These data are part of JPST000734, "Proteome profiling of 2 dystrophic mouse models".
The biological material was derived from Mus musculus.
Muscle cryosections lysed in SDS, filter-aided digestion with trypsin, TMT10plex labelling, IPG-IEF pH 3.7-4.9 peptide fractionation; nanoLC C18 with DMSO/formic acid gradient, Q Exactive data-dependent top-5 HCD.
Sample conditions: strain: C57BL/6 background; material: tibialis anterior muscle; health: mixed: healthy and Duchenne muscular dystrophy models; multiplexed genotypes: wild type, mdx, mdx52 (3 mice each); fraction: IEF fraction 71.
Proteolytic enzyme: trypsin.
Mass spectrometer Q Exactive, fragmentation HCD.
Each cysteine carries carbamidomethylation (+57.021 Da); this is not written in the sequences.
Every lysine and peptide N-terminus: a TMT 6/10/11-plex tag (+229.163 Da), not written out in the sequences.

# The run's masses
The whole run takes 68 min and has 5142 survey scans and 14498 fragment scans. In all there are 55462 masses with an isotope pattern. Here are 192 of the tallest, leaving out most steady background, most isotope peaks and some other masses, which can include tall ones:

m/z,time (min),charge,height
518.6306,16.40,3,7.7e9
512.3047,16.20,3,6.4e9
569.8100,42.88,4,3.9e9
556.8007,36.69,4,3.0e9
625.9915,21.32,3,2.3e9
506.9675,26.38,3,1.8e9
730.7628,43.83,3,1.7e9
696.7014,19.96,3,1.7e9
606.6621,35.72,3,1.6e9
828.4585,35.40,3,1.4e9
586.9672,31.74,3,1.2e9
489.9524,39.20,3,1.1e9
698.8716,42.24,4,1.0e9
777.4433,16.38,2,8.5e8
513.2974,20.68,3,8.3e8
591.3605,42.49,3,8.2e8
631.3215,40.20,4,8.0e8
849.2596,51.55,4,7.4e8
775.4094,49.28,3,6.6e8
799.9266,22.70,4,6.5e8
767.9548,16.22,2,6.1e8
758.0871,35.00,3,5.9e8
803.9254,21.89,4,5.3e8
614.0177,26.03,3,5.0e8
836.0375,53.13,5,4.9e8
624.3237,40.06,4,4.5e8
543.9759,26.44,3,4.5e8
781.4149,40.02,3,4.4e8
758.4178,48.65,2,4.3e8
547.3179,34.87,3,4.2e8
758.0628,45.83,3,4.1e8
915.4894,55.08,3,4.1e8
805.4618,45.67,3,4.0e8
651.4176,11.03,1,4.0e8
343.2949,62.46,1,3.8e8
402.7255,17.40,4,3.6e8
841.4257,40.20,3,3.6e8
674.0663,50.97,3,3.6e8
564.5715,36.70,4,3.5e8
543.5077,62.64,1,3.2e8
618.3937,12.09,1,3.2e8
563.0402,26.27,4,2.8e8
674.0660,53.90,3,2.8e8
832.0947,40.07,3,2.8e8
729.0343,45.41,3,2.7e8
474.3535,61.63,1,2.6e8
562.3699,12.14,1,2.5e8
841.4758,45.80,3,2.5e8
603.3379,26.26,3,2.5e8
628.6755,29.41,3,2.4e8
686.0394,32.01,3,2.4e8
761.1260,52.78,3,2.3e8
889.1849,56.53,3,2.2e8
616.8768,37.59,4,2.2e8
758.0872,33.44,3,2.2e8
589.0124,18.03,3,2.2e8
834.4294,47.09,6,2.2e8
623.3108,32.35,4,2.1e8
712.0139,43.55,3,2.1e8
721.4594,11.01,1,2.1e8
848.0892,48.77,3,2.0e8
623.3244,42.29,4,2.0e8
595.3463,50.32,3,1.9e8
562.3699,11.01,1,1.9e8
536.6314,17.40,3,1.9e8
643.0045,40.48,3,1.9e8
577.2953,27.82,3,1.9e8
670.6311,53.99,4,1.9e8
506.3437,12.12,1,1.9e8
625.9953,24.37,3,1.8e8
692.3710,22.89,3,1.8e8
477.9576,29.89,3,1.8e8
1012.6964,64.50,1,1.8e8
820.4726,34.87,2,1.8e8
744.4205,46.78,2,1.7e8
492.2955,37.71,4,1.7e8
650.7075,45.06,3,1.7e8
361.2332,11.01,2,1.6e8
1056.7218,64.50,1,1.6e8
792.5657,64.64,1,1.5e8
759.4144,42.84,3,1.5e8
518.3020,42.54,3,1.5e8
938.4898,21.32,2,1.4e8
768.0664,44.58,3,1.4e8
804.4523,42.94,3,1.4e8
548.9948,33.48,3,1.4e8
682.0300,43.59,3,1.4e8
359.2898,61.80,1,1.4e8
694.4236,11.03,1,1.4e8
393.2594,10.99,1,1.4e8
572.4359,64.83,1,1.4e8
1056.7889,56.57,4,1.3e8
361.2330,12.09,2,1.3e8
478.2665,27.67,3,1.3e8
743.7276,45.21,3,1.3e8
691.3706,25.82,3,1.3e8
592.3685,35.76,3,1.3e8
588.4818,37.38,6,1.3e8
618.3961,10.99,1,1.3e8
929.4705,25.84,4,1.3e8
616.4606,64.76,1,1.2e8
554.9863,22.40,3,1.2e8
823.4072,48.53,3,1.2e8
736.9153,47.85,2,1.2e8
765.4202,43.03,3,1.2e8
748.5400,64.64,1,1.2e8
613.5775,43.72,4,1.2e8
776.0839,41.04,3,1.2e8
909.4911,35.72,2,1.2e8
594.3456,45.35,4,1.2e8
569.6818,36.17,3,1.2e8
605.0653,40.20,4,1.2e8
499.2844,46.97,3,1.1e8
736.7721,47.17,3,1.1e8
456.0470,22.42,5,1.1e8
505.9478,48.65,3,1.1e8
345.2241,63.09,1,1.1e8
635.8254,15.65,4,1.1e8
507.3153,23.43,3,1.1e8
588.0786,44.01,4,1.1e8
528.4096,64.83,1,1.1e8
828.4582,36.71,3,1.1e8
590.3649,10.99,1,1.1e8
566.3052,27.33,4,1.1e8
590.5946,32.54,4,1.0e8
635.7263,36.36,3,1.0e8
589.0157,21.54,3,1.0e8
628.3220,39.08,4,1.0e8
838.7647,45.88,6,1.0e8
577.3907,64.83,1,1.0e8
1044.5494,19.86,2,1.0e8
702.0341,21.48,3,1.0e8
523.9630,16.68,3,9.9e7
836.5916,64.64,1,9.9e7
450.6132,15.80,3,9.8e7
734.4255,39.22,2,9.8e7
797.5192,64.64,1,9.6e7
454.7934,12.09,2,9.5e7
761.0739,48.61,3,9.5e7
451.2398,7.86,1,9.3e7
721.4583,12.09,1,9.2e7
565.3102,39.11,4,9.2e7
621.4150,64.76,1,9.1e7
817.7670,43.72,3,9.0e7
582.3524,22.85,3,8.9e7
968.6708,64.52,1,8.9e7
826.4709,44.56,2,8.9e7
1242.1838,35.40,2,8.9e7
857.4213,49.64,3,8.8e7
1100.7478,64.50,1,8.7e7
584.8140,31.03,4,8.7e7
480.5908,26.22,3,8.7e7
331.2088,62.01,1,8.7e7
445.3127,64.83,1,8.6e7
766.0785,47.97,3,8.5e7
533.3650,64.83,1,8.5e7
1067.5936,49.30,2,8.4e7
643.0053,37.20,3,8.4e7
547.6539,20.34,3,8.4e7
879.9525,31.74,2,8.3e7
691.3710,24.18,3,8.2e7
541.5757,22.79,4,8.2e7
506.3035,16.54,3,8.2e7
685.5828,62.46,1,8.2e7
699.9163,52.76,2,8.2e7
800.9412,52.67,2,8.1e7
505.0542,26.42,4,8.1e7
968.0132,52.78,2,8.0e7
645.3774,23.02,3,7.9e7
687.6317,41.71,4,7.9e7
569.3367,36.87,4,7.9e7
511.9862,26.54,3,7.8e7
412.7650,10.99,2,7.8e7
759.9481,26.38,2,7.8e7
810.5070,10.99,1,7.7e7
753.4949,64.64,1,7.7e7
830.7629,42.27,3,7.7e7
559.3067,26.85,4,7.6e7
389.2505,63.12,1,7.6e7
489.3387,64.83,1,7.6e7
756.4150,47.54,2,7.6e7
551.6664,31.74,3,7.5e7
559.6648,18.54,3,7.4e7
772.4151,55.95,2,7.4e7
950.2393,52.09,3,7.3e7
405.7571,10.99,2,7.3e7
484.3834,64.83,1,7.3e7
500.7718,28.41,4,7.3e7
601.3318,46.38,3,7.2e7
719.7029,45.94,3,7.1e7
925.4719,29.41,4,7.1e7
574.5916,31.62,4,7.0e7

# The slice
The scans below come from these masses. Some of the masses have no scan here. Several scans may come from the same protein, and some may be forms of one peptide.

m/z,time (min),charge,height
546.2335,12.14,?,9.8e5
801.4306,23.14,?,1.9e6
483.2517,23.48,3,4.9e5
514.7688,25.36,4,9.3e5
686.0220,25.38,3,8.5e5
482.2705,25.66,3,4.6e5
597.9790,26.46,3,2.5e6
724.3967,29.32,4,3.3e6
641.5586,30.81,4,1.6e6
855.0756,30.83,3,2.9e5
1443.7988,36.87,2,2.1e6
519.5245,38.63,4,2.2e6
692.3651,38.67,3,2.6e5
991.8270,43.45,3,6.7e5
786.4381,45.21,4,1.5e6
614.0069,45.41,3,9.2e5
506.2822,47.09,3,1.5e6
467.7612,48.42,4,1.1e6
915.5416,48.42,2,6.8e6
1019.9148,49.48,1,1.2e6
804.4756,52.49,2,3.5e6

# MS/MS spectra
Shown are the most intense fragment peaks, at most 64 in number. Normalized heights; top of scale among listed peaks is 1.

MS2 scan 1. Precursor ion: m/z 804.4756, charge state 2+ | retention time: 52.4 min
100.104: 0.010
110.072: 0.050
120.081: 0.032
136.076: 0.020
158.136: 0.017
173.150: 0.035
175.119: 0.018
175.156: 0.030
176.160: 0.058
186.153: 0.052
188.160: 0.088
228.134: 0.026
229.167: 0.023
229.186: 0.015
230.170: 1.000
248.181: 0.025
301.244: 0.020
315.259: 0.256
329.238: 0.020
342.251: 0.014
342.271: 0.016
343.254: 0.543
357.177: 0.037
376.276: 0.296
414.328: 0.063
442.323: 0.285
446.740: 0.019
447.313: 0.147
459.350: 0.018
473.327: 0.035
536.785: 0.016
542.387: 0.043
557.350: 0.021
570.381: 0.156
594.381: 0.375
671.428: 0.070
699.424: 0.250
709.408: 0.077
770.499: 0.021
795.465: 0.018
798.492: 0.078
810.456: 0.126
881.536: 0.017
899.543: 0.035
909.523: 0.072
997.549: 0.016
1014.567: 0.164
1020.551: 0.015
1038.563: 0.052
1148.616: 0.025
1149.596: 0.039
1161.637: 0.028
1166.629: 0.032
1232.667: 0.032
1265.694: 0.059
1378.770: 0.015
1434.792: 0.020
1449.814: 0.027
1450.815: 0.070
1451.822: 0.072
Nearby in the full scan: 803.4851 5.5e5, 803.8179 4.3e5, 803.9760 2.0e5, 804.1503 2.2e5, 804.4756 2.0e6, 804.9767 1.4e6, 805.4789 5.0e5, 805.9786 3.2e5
Candidate sequences: {"LVQEVTDFAK": 0.99}
Interpreted peaks:
tag ion	230.170
b1	343.254
y3	594.381
y1	376.276
b2	442.323
a1	315.259
b4	699.424
b7	1014.567
b3	570.381
y2	447.313
y5	810.456
b5	798.492
y4	709.408
y6	909.523
a4	671.428
a2	414.328
y9	1265.694
y7	1038.563
a3	542.387
y8-NH3	1149.596
VQE internal	357.177
b6	899.543
imm(F)	120.081
b9	1232.667
y8	1166.629
b8	1161.637
VQ internal	228.134
y8-H2O	1148.616
a5	770.499
precursor-H2O²⁺	795.465
b6-H2O	881.536
b7-NH3	997.549
y7-H2O	1020.551

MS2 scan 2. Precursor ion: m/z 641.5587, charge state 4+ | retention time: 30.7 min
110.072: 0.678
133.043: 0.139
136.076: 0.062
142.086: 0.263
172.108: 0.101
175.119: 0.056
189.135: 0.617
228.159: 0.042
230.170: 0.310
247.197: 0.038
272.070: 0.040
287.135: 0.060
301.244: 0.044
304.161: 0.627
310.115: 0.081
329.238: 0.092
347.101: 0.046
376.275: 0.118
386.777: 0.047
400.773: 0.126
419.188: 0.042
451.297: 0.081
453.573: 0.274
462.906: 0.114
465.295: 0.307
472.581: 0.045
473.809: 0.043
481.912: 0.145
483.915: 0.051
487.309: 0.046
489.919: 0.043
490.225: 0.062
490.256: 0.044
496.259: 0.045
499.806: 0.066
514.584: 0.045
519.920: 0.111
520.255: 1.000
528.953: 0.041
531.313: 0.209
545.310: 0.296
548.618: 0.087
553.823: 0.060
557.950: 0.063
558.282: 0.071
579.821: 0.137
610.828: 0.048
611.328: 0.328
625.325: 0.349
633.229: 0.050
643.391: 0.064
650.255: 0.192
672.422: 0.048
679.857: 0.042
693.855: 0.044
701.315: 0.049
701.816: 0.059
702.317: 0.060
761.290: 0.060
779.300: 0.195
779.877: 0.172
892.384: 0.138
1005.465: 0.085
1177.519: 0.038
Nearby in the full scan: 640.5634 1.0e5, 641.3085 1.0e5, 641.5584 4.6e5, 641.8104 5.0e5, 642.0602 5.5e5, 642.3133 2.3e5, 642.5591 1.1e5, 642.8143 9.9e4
Candidate sequences: {"VNKECCHGDLLECADDR[Methyl]": 0.85, "VNKECCHGDLLECADD[Methyl]R": 0.05}
Interpreted peaks for the leading candidate:
b9³⁺	520.255
imm(H)	110.072
y2	304.161
y1	189.135
b6²⁺	625.325
tag ion	230.170
b4²⁺	465.295
b5²⁺	545.310
y6	779.300
y5	650.255
b9²⁺	779.877
b8³⁺	481.912
imm(C(cam))	133.043
y7	892.384
b3²⁺	400.773
b7³⁺	462.906
y1-NH3	172.108
b1	329.238
y8	1005.465
HGD internal	310.115
b10³⁺+i	558.282
b10³⁺	557.950
y4	490.225
y2-NH3	287.135
y6-H2O	761.290
y5-NH3	633.229
KE internal	487.309
CAD internal	347.101
b7²⁺	693.855
a1	301.244
y3	419.188
y10	1177.519

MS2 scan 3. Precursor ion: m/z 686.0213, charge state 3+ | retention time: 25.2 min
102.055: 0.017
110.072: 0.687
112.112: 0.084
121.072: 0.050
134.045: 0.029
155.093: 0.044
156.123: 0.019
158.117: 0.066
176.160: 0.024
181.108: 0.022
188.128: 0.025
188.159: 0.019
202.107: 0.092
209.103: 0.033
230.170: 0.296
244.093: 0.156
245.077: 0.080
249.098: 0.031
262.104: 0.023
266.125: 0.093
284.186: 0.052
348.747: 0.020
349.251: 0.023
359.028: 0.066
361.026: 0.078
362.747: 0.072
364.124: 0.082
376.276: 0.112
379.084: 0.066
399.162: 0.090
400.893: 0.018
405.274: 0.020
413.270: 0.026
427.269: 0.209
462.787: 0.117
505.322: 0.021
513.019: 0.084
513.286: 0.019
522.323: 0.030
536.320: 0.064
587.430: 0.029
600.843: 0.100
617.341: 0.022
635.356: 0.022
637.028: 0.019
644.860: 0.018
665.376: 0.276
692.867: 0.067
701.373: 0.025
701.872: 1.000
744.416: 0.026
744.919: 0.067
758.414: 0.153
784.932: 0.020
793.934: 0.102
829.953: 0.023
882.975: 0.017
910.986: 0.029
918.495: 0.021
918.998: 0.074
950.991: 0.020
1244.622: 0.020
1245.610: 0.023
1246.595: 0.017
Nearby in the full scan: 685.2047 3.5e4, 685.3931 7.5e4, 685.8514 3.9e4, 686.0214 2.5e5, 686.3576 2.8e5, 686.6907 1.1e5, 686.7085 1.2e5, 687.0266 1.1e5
Candidate sequences: {"KHEAFESDLAAHQD": 0.99}
Interpreted peaks:
b8²⁺	701.872
imm(H)	110.072
tag ion	230.170
b3²⁺	427.269
y2-H2O	244.093
b9²⁺	758.414
b4²⁺	462.787
b10²⁺	793.934
b6²⁺	600.843
HQ internal	266.125
y3	399.162
y2-NH3	245.077
b2²⁺	362.747
b8-H2O²⁺	692.867
b5²⁺	536.320
AH internal	209.103
b1	587.430
y1	134.045
y2	262.104
b7-H2O²⁺	635.356
AH-CO internal	181.108
b10-H2O²⁺	784.932
imm(E)	102.055

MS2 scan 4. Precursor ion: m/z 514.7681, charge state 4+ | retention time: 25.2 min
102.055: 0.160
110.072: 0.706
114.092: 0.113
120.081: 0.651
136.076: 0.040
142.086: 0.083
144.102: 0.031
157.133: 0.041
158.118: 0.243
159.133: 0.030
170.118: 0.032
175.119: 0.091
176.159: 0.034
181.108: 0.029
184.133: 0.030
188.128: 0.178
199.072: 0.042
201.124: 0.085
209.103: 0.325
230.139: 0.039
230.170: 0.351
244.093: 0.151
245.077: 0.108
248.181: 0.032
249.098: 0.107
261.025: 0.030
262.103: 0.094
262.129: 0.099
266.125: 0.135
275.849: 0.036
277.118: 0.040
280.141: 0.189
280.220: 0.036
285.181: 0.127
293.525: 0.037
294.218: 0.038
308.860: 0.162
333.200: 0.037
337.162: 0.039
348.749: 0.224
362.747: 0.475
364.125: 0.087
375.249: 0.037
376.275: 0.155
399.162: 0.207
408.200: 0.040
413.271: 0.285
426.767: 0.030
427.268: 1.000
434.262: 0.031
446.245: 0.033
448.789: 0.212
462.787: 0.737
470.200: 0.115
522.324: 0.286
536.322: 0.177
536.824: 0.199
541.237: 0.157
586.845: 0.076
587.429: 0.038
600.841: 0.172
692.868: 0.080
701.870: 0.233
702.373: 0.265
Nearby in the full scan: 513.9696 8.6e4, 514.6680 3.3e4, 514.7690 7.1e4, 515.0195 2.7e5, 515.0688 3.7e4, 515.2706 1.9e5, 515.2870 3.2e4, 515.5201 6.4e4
The same neutral mass as scan 3, in a different charge state and at about the same time. Recurring here: that scan's b2²⁺, b3²⁺, b4²⁺, b5²⁺, b6²⁺, b8²⁺, y2 and y3.
Candidate sequences: {"KHEAFESDLAAHQD": 0.99}
Interpreted peaks:
b3²⁺	427.268
b4²⁺	462.787
imm(H)	110.072
imm(F)	120.081
b2²⁺	362.747
tag ion	230.170
AH internal	209.103
b8²⁺+i	702.373
b8²⁺	701.870
y3	399.162
b5²⁺+i	536.824
AAH internal	280.141
b5²⁺	536.322
b6²⁺	600.841
b4³⁺	308.860
imm(E)	102.055
y5	541.237
y2-H2O	244.093
HQ internal	266.125
b3³⁺	285.181
y4	470.200
y2-NH3	245.077
y2	262.103
b8-H2O²⁺	692.868
FE internal	277.118
AAHQ internal	408.200
AHQ internal	337.162
b1²⁺	294.218
b1	587.429
AH-CO internal	181.108

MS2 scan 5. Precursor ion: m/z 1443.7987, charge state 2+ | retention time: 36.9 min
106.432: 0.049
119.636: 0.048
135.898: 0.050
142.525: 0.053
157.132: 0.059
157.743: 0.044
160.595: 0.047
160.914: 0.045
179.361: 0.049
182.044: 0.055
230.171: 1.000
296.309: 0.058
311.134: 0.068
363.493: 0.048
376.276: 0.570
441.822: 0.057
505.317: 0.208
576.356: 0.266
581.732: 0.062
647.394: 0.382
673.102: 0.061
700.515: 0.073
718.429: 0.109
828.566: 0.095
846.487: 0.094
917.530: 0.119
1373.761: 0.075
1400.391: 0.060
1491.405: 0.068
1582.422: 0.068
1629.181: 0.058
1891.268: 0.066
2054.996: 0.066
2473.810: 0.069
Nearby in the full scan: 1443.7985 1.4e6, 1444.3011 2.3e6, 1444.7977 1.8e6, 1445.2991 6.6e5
Candidate sequences: {"LKQSAEEQAQAQAQAQAAAEK": 0.90}
Interpreted peaks:
tag ion	230.171
y1	376.276
y4	647.394
y3	576.356
y2	505.317
y7	917.530
y5	718.429
b3	828.566
y6	846.487
b2	700.515

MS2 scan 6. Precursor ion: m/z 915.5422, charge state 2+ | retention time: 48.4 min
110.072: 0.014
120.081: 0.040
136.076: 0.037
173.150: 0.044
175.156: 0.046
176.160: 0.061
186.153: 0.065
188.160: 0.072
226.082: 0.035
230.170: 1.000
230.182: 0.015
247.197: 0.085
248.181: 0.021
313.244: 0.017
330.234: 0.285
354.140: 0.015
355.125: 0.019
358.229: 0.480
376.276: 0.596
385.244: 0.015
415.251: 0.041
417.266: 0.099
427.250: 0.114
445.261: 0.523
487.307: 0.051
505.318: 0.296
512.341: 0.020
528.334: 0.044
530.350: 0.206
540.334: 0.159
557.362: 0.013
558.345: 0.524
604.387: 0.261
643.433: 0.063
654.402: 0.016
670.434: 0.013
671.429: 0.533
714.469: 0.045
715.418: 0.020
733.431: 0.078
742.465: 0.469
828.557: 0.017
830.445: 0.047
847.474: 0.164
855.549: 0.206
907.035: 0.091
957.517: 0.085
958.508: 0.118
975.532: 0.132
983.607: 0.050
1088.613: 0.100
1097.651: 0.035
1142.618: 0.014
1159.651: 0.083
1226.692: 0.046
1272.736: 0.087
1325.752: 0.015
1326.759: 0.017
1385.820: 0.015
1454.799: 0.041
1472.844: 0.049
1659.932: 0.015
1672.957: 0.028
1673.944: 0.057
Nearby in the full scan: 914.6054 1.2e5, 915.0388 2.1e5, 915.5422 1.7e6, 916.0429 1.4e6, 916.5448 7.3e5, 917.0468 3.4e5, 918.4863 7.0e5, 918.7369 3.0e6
Candidate sequences: {"QSILAIQNEVEK": 0.99}
Interpreted peaks:
tag ion	230.170
y1	376.276
b4	671.429
b3	558.345
b2	445.261
b1	358.229
b5	742.465
y2	505.318
a1	330.234
y3	604.387
a3	530.350
b6	855.549
y5	847.474
b3-H2O	540.334
y6	975.532
y6-NH3	958.508
b2-H2O	427.250
y7	1088.613
a2	417.266
precursor-NH3²⁺	907.035
y9	1272.736
y6-H2O	957.517
y8	1159.651
y4	733.431
a4	643.433
y2-H2O	487.307
b7	983.607
y11	1472.844
y5-NH3	830.445
b9	1226.692
a5	714.469
b11	1454.799
b8	1097.651
y4-H2O	715.418
b10+i	1326.759
b4-NH3	654.402
SILA internal	385.244
y10	1385.820
b10	1325.752
y8-NH3	1142.618

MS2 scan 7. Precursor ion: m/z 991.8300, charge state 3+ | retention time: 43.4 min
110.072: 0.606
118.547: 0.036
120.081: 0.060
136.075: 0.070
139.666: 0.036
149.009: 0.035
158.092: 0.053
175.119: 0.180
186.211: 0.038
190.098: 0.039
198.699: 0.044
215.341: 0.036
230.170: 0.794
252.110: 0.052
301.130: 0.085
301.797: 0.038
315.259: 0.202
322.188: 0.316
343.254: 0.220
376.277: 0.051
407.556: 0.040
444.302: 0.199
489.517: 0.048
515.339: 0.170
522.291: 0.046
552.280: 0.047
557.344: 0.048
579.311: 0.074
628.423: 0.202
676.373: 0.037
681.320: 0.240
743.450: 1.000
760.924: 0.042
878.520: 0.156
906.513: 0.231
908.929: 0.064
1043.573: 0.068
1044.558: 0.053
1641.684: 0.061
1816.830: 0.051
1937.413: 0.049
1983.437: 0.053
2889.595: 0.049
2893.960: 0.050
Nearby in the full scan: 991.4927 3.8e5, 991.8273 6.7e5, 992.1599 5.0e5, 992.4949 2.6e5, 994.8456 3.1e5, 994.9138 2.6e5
Candidate sequences: {"LTALDYHNPSGFNCKDETEFR via the M+1 peak": 0.60, "LTALDYHNPSGFN[Deamidated]CKDETEFR": 0.40}
Interpreted peaks for the leading candidate:
b5	743.450
tag ion	230.170
imm(H)	110.072
y2	322.188
y5	681.320
b6	906.513
b1	343.254
b4	628.423
a1	315.259
b2	444.302
y1	175.119
b3	515.339
a6	878.520
YH internal	301.130
b8²⁺	579.311
imm(Y)	136.075
b7	1043.573
imm(F)	120.081
y1-NH3	158.092
HN internal	252.110
y4	552.280
b7²⁺	522.291

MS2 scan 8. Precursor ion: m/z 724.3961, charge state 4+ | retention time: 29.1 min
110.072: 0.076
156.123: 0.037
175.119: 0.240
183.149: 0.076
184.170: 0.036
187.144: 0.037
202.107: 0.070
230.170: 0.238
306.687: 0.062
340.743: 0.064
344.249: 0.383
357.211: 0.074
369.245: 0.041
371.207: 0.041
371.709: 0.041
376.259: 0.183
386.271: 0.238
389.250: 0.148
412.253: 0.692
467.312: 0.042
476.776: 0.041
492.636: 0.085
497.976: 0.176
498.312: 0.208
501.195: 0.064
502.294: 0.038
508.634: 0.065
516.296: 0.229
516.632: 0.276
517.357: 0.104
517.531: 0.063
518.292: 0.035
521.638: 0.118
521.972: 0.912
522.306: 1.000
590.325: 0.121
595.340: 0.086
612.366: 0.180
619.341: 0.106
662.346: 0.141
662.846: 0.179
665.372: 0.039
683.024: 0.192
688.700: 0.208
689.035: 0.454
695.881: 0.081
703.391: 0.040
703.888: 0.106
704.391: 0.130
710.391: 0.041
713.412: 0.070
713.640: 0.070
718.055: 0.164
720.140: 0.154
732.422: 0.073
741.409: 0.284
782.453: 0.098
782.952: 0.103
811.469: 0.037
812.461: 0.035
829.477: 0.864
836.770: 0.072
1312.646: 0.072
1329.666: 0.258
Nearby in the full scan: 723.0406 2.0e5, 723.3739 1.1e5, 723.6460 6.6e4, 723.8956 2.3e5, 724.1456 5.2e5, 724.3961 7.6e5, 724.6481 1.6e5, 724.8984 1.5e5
Candidate sequences: {"RPEEPPRKDPSSNDPLTETIR via the M+2 peak": 0.99}
Interpreted peaks:
b9³⁺+i	522.306
b9³⁺	521.972
y7	829.477
b14³⁺+i	689.035
b4	741.409
y12	1329.666
y1	175.119
tag ion	230.170
b1	386.271
b14³⁺	688.700
b3	612.366
y17³⁺	718.055
y3	389.250
y5	619.341
b9²⁺+i	782.952
b9²⁺	782.453
b3-NH3	595.340
y6	732.422
y12-NH3	1312.646
a4	713.412
PSSND internal	501.195
b3²⁺	306.687
b4²⁺+i	371.709
b4²⁺	371.207
y7-H2O	811.469
y4	518.292

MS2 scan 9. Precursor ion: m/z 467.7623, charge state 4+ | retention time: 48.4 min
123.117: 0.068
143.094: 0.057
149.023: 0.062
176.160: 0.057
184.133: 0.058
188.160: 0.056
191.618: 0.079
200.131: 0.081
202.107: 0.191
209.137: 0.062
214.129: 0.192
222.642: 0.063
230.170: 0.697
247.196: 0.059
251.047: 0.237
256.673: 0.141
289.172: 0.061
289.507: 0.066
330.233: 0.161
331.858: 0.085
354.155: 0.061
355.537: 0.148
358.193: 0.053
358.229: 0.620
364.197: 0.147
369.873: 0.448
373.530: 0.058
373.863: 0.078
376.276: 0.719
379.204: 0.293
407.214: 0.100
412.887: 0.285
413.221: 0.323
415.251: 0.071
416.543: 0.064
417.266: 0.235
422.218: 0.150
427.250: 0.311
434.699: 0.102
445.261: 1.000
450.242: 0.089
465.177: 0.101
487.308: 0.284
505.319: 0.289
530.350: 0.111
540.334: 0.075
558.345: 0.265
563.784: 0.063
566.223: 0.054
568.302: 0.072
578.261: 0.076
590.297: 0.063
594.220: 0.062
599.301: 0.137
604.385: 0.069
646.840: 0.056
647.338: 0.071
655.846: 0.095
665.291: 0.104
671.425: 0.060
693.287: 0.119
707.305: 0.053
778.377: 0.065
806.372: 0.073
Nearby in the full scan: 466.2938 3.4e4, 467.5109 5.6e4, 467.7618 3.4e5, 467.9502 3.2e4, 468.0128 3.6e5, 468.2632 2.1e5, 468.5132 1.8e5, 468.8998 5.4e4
Compared with scan 6, the neutral mass is about 37.95 Da heavier. Recurring here: scan 6's b1, b2, b3, b4, y1, y2 and y3.
Candidate sequences: {"QSILAIQNEVEK + a potassium ion in place of a proton (+37.956 Da) (site open)": 0.90}
Interpreted peaks:
b2	445.261
y1	376.276
tag ion	230.170
b1	358.229
b2-H2O	427.250
y2	505.319
y2-H2O	487.308
b3	558.345
a2	417.266
a1	330.233
y8²⁺	599.301
a3	530.350
y5-NH3²⁺	434.699
y9²⁺	655.846
b3-H2O	540.334
y9-NH3²⁺	647.338
y3	604.385
y8-H2O²⁺	590.297
y7²⁺	563.784
b4	671.425
y9-H2O²⁺	646.840

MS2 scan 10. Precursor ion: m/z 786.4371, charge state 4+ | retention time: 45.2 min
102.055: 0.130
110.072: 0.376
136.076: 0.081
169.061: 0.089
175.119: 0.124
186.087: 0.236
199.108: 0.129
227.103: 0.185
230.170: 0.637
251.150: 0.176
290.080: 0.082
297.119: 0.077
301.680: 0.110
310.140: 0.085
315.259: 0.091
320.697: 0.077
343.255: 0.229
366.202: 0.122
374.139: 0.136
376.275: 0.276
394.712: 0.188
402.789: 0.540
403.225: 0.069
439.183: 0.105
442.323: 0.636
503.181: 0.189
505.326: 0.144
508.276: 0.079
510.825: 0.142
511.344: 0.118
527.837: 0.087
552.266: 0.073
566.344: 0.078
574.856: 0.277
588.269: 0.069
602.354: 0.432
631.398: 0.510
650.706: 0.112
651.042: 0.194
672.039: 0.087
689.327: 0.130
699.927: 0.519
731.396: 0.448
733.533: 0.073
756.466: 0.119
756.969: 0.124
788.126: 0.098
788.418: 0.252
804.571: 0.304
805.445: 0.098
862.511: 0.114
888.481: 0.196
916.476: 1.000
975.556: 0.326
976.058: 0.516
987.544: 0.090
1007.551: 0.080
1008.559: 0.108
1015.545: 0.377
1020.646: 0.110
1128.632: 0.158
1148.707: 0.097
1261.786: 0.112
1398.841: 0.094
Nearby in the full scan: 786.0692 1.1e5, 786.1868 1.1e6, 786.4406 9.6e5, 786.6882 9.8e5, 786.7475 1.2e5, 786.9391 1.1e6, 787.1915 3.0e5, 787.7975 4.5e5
Candidate sequences: {"LVCEGQVLPEM[Oxidation]EIHLQTDAKK via the M+1 peak": 0.85, "LVCEGQVLP[Oxidation]EMEIHLQTDAKK via the M+1 peak": 0.15}
Interpreted peaks for the leading candidate:
b6	916.476
tag ion	230.170
b2	442.323
y3²⁺	402.789
y8²⁺	699.927
y13-CH4SO²⁺+i	976.058
y7²⁺	631.398
b4	731.396
b3	602.354
b7	1015.545
imm(H)	110.072
y13-CH4SO²⁺	975.556
y3	804.571
y6²⁺	574.856
y1	376.275
b5	788.418
GQ internal	186.087
b1	343.255
a6	888.481
PEM[Oxidation]E internal	503.181
PE internal	227.103
IH internal	251.150
b8	1128.632
y5²⁺	510.825
PEM[Oxidation] internal	374.139
imm(E)	102.055
PE-CO internal	199.108
y9²⁺+i	756.969
y9²⁺	756.466
y7	1261.786
y5	1020.646
y6	1148.707
y8	1398.841
a1	315.259
a7	987.544
y13³⁺	672.039
CE internal	290.080
y13²⁺	1007.551
y6-NH3²⁺	566.344
y2	733.533

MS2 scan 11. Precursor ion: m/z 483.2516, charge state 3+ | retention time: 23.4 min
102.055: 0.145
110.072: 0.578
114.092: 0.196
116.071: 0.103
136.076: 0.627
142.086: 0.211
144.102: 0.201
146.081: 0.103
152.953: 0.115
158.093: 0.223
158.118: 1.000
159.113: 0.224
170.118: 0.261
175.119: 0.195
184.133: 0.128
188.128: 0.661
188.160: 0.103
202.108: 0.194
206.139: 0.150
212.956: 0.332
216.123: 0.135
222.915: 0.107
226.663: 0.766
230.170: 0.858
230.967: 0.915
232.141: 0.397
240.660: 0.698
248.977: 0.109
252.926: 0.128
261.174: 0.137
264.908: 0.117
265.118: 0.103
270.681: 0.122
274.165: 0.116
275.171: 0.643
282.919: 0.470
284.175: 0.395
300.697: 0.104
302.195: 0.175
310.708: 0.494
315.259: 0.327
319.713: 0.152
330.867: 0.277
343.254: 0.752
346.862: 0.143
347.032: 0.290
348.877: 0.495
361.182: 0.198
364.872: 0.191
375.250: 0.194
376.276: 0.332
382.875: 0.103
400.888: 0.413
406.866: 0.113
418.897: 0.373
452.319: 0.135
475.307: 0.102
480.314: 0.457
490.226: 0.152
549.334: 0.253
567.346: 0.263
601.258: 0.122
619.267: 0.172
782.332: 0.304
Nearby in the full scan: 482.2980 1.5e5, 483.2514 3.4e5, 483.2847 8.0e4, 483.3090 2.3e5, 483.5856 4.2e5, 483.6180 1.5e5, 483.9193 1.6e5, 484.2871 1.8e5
Candidate sequences: {"LHSVYEEEGR": 0.99}
Interpreted peaks:
tag ion	230.170
b1	343.254
b2²⁺	240.660
b3-H2O²⁺	275.171
imm(Y)	136.076
imm(H)	110.072
b2	480.314
y2	232.141
b3²⁺	284.175
a1	315.259
y6	782.332
b3	567.346
b3-H2O	549.334
y1-NH3	158.093
y3	361.182
y1	175.119
y5	619.267
y4	490.226
imm(E)	102.055
a2	452.319
y5-H2O	601.258

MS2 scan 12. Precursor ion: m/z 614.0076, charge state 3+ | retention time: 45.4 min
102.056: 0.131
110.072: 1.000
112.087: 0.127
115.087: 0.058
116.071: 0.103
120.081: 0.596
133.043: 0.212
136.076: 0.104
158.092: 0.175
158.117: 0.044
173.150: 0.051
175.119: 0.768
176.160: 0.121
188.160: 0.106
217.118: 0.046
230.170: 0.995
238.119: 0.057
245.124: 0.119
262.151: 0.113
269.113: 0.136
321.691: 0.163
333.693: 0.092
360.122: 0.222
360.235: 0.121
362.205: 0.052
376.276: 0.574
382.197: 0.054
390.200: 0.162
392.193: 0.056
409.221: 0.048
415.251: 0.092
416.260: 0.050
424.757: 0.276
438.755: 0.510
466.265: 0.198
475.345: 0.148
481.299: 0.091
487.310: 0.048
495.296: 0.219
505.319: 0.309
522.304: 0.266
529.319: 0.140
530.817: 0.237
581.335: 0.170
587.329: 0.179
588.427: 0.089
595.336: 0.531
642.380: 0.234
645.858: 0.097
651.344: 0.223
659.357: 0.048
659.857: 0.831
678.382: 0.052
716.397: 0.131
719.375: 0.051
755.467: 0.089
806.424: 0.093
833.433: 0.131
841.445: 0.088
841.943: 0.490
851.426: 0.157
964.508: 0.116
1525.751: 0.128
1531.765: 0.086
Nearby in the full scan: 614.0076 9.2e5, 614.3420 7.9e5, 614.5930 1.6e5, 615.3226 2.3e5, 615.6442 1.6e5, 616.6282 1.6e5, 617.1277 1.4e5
Candidate sequences: {"CKEIAEELFSR": 0.99}
Interpreted peaks:
tag ion	230.170
b7²⁺	659.857
y1	175.119
imm(F)	120.081
b6²⁺	595.336
b3²⁺	438.755
y4	522.304
b5²⁺	530.817
y5	651.344
b4²⁺	495.296
imm(C(cam))	133.043
y1-NH3	158.092
b1	390.200
y7	851.426
imm(E)	102.056
b8²⁺	716.397
imm(R-NH3)	112.087
y2-NH3	245.124
y8	964.508
y2	262.151
y3-NH3	392.193
a1	362.205
KE internal	487.310
y3	409.221

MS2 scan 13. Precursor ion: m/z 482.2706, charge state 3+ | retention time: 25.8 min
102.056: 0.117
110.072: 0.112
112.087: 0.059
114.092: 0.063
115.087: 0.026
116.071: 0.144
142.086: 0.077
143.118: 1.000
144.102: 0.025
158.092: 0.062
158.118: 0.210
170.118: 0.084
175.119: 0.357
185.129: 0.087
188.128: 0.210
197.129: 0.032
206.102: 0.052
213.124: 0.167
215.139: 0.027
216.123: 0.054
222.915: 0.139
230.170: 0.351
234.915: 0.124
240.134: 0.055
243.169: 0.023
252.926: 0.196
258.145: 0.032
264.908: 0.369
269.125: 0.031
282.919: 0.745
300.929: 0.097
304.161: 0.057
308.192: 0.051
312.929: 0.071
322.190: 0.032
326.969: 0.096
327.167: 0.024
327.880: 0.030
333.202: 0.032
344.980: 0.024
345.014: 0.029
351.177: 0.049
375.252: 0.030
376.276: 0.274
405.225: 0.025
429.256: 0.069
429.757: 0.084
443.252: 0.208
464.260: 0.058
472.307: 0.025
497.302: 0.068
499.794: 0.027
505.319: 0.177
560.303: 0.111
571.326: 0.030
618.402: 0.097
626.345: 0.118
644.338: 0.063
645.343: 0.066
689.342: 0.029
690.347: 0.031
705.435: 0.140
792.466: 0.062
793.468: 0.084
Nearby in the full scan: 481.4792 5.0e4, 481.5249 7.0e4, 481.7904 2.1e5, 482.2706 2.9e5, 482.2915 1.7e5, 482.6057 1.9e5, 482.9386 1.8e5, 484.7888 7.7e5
Candidate sequences: {"QRELEIE[Methyl]ER": 0.40}
Interpreted peaks:
y1	175.119
tag ion	230.170
b5²⁺	443.252
b3-NH3	626.345
imm(E)	102.056
y4	560.303
b2-NH3	497.302
y1-NH3	158.092
imm(R-NH3)	112.087
y2	304.161
b3²⁺	322.190
b7²⁺	571.326
y5	689.342
b6²⁺	499.794

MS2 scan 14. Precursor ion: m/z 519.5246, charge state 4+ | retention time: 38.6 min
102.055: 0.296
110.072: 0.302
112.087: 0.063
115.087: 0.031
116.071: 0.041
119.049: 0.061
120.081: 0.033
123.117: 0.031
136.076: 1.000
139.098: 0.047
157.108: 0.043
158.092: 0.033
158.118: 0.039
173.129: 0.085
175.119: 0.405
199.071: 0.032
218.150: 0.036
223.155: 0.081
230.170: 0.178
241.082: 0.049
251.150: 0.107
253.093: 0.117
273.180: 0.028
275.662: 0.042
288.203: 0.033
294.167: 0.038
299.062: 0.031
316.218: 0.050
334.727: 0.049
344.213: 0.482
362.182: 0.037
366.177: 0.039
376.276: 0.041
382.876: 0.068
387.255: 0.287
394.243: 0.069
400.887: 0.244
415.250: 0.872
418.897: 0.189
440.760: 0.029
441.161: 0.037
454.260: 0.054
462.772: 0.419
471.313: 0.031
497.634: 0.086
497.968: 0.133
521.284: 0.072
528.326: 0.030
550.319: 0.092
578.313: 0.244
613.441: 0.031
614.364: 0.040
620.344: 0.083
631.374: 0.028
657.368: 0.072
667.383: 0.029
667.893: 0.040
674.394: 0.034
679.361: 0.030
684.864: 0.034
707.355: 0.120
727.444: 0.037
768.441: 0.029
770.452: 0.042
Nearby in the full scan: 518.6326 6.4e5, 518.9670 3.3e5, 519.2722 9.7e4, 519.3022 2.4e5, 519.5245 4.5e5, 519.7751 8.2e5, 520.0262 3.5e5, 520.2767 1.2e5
Candidate sequences: {"NAYEESLDHLETLRR": 0.99}
Interpreted peaks:
imm(Y)	136.076
b2	415.250
b1	344.213
y7²⁺	462.772
y1	175.119
imm(H)	110.072
imm(E)	102.055
a2	387.255
b3	578.313
tag ion	230.170
b4	707.355
DH internal	253.093
HL internal	251.150
a3	550.319
y10²⁺	620.344
HL-CO internal	223.155
y5-NH3	657.368
y6²⁺	394.243
imm(R-NH3)	112.087
y7-NH3²⁺	454.260
a1	316.218
y1-H2O	157.108
y6-NH3	770.452
LDH internal	366.177
y11²⁺	684.864
y5	674.394
y1-NH3	158.092
a4	679.361
y4-NH3	528.326
y4²⁺	273.180

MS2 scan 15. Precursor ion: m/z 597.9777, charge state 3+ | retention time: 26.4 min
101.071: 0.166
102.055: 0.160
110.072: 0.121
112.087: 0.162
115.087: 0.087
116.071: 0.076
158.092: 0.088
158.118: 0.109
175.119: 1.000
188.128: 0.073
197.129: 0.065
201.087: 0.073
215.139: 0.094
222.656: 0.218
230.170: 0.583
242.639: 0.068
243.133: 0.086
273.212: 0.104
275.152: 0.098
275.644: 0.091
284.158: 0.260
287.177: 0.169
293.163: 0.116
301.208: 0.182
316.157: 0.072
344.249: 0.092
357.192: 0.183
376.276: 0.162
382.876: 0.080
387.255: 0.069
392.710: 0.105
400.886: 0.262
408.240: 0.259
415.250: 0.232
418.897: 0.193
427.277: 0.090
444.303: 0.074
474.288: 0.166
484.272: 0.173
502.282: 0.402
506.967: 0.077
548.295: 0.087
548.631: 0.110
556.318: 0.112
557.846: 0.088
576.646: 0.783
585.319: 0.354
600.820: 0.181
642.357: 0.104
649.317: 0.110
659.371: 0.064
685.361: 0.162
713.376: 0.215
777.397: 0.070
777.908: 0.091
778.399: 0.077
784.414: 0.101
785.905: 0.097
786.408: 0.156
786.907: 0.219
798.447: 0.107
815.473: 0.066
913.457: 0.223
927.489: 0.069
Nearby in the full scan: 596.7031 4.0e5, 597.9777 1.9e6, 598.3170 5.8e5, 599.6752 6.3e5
Candidate sequences: no confident match

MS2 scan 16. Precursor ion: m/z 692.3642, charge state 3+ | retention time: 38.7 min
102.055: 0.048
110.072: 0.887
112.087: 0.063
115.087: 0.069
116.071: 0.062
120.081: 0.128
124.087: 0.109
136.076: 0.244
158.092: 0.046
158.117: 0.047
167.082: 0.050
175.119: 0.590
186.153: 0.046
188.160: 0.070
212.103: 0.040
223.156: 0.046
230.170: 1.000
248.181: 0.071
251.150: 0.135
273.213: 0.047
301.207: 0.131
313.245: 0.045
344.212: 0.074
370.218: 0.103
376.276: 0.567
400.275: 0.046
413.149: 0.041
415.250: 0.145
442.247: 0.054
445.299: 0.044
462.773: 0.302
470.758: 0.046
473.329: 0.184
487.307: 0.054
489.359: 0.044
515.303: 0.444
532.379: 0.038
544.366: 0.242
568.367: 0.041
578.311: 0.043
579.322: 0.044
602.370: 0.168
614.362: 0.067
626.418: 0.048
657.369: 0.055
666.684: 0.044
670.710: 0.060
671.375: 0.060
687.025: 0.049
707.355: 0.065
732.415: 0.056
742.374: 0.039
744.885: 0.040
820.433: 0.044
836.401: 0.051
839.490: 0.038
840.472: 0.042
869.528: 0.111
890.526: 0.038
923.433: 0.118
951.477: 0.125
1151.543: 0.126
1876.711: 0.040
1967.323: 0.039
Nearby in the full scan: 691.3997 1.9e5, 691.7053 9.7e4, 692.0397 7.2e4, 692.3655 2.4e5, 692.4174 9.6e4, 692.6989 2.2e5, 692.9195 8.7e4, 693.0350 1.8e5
The same neutral mass as scan 14, in a different charge state and at about the same time. Recurring here: that scan's b1, b2, b3, b4, y1 and y7²⁺.
Candidate sequences: {"NAYEESLDHLETLRR": 0.99}
Interpreted peaks:
tag ion	230.170
imm(H)	110.072
y1	175.119
y7²⁺	462.773
imm(Y)	136.076
b2	415.250
b8	1151.543
b6	923.433
b1	344.212
b4	707.355
imm(R-NH3)	112.087
y5-NH3	657.369
b5	836.401
imm(E)	102.055
y1-NH3	158.092
b3	578.311

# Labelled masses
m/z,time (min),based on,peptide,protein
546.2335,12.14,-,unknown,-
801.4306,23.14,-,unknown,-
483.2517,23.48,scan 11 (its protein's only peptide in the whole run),LHSVYEEEGR,Tmc6 (rests on one peptide)
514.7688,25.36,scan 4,KHEAFESDLAAHQD,Actn2 (or a close relative)
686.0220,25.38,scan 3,KHEAFESDLAAHQD,Actn2 (or a close relative)
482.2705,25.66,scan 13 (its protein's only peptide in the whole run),QRELEIE[Methyl]ER (only a guess),"Eif3a, if the peptide is right (rests on one peptide)"
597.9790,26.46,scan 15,unknown,-
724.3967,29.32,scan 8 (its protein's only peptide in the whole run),RPEEPPRKDPSSNDPLTETIR via the M+2 peak,Mug1 (rests on one peptide)
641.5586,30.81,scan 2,VNKECCHGDLLECADDR[Methyl] (site uncertain),Alb
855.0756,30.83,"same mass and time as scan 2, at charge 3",VNKECCHGDLLECADDR[Methyl] (site uncertain),Alb
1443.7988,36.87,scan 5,LKQSAEEQAQAQAQAQAAAEK,Plec
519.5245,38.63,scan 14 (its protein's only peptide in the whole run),NAYEESLDHLETLRR,Myh8 (rests on one peptide)
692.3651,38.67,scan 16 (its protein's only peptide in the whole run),NAYEESLDHLETLRR,Myh8 (rests on one peptide)
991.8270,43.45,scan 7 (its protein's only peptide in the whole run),LTALDYHNPSGFNCKDETEFR via the M+1 peak (uncertain),RTRAF (rests on one peptide)
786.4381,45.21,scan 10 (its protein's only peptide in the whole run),LVCEGQVLPEM[Oxidation]EIHLQTDAKK via the M+1 peak (site uncertain),Trap1 (rests on one peptide)
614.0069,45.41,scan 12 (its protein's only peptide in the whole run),CKEIAEELFSR,Ampd2 (rests on one peptide)
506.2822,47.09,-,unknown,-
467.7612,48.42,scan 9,QSILAIQNEVEK with a potassium ion in place of a proton (+37.956 Da) (unlocalised),Actn2
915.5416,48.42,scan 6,QSILAIQNEVEK,Actn2
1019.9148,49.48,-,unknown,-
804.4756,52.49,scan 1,LVQEVTDFAK,Alb

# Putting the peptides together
- Scans 1 and 2: 2 peptides of Albumin (Alb, P07724). These scans cover residues 66-75 and 265-281 of its 608 residues.
- Scans 3, 4, 6 and 9: 2 peptides of Alpha-actinin-2 (Actn2, Q9JI91). These scans cover residues 443-456 and 573-584 of its 894 residues. 1 of the peptides could also come from a close relative.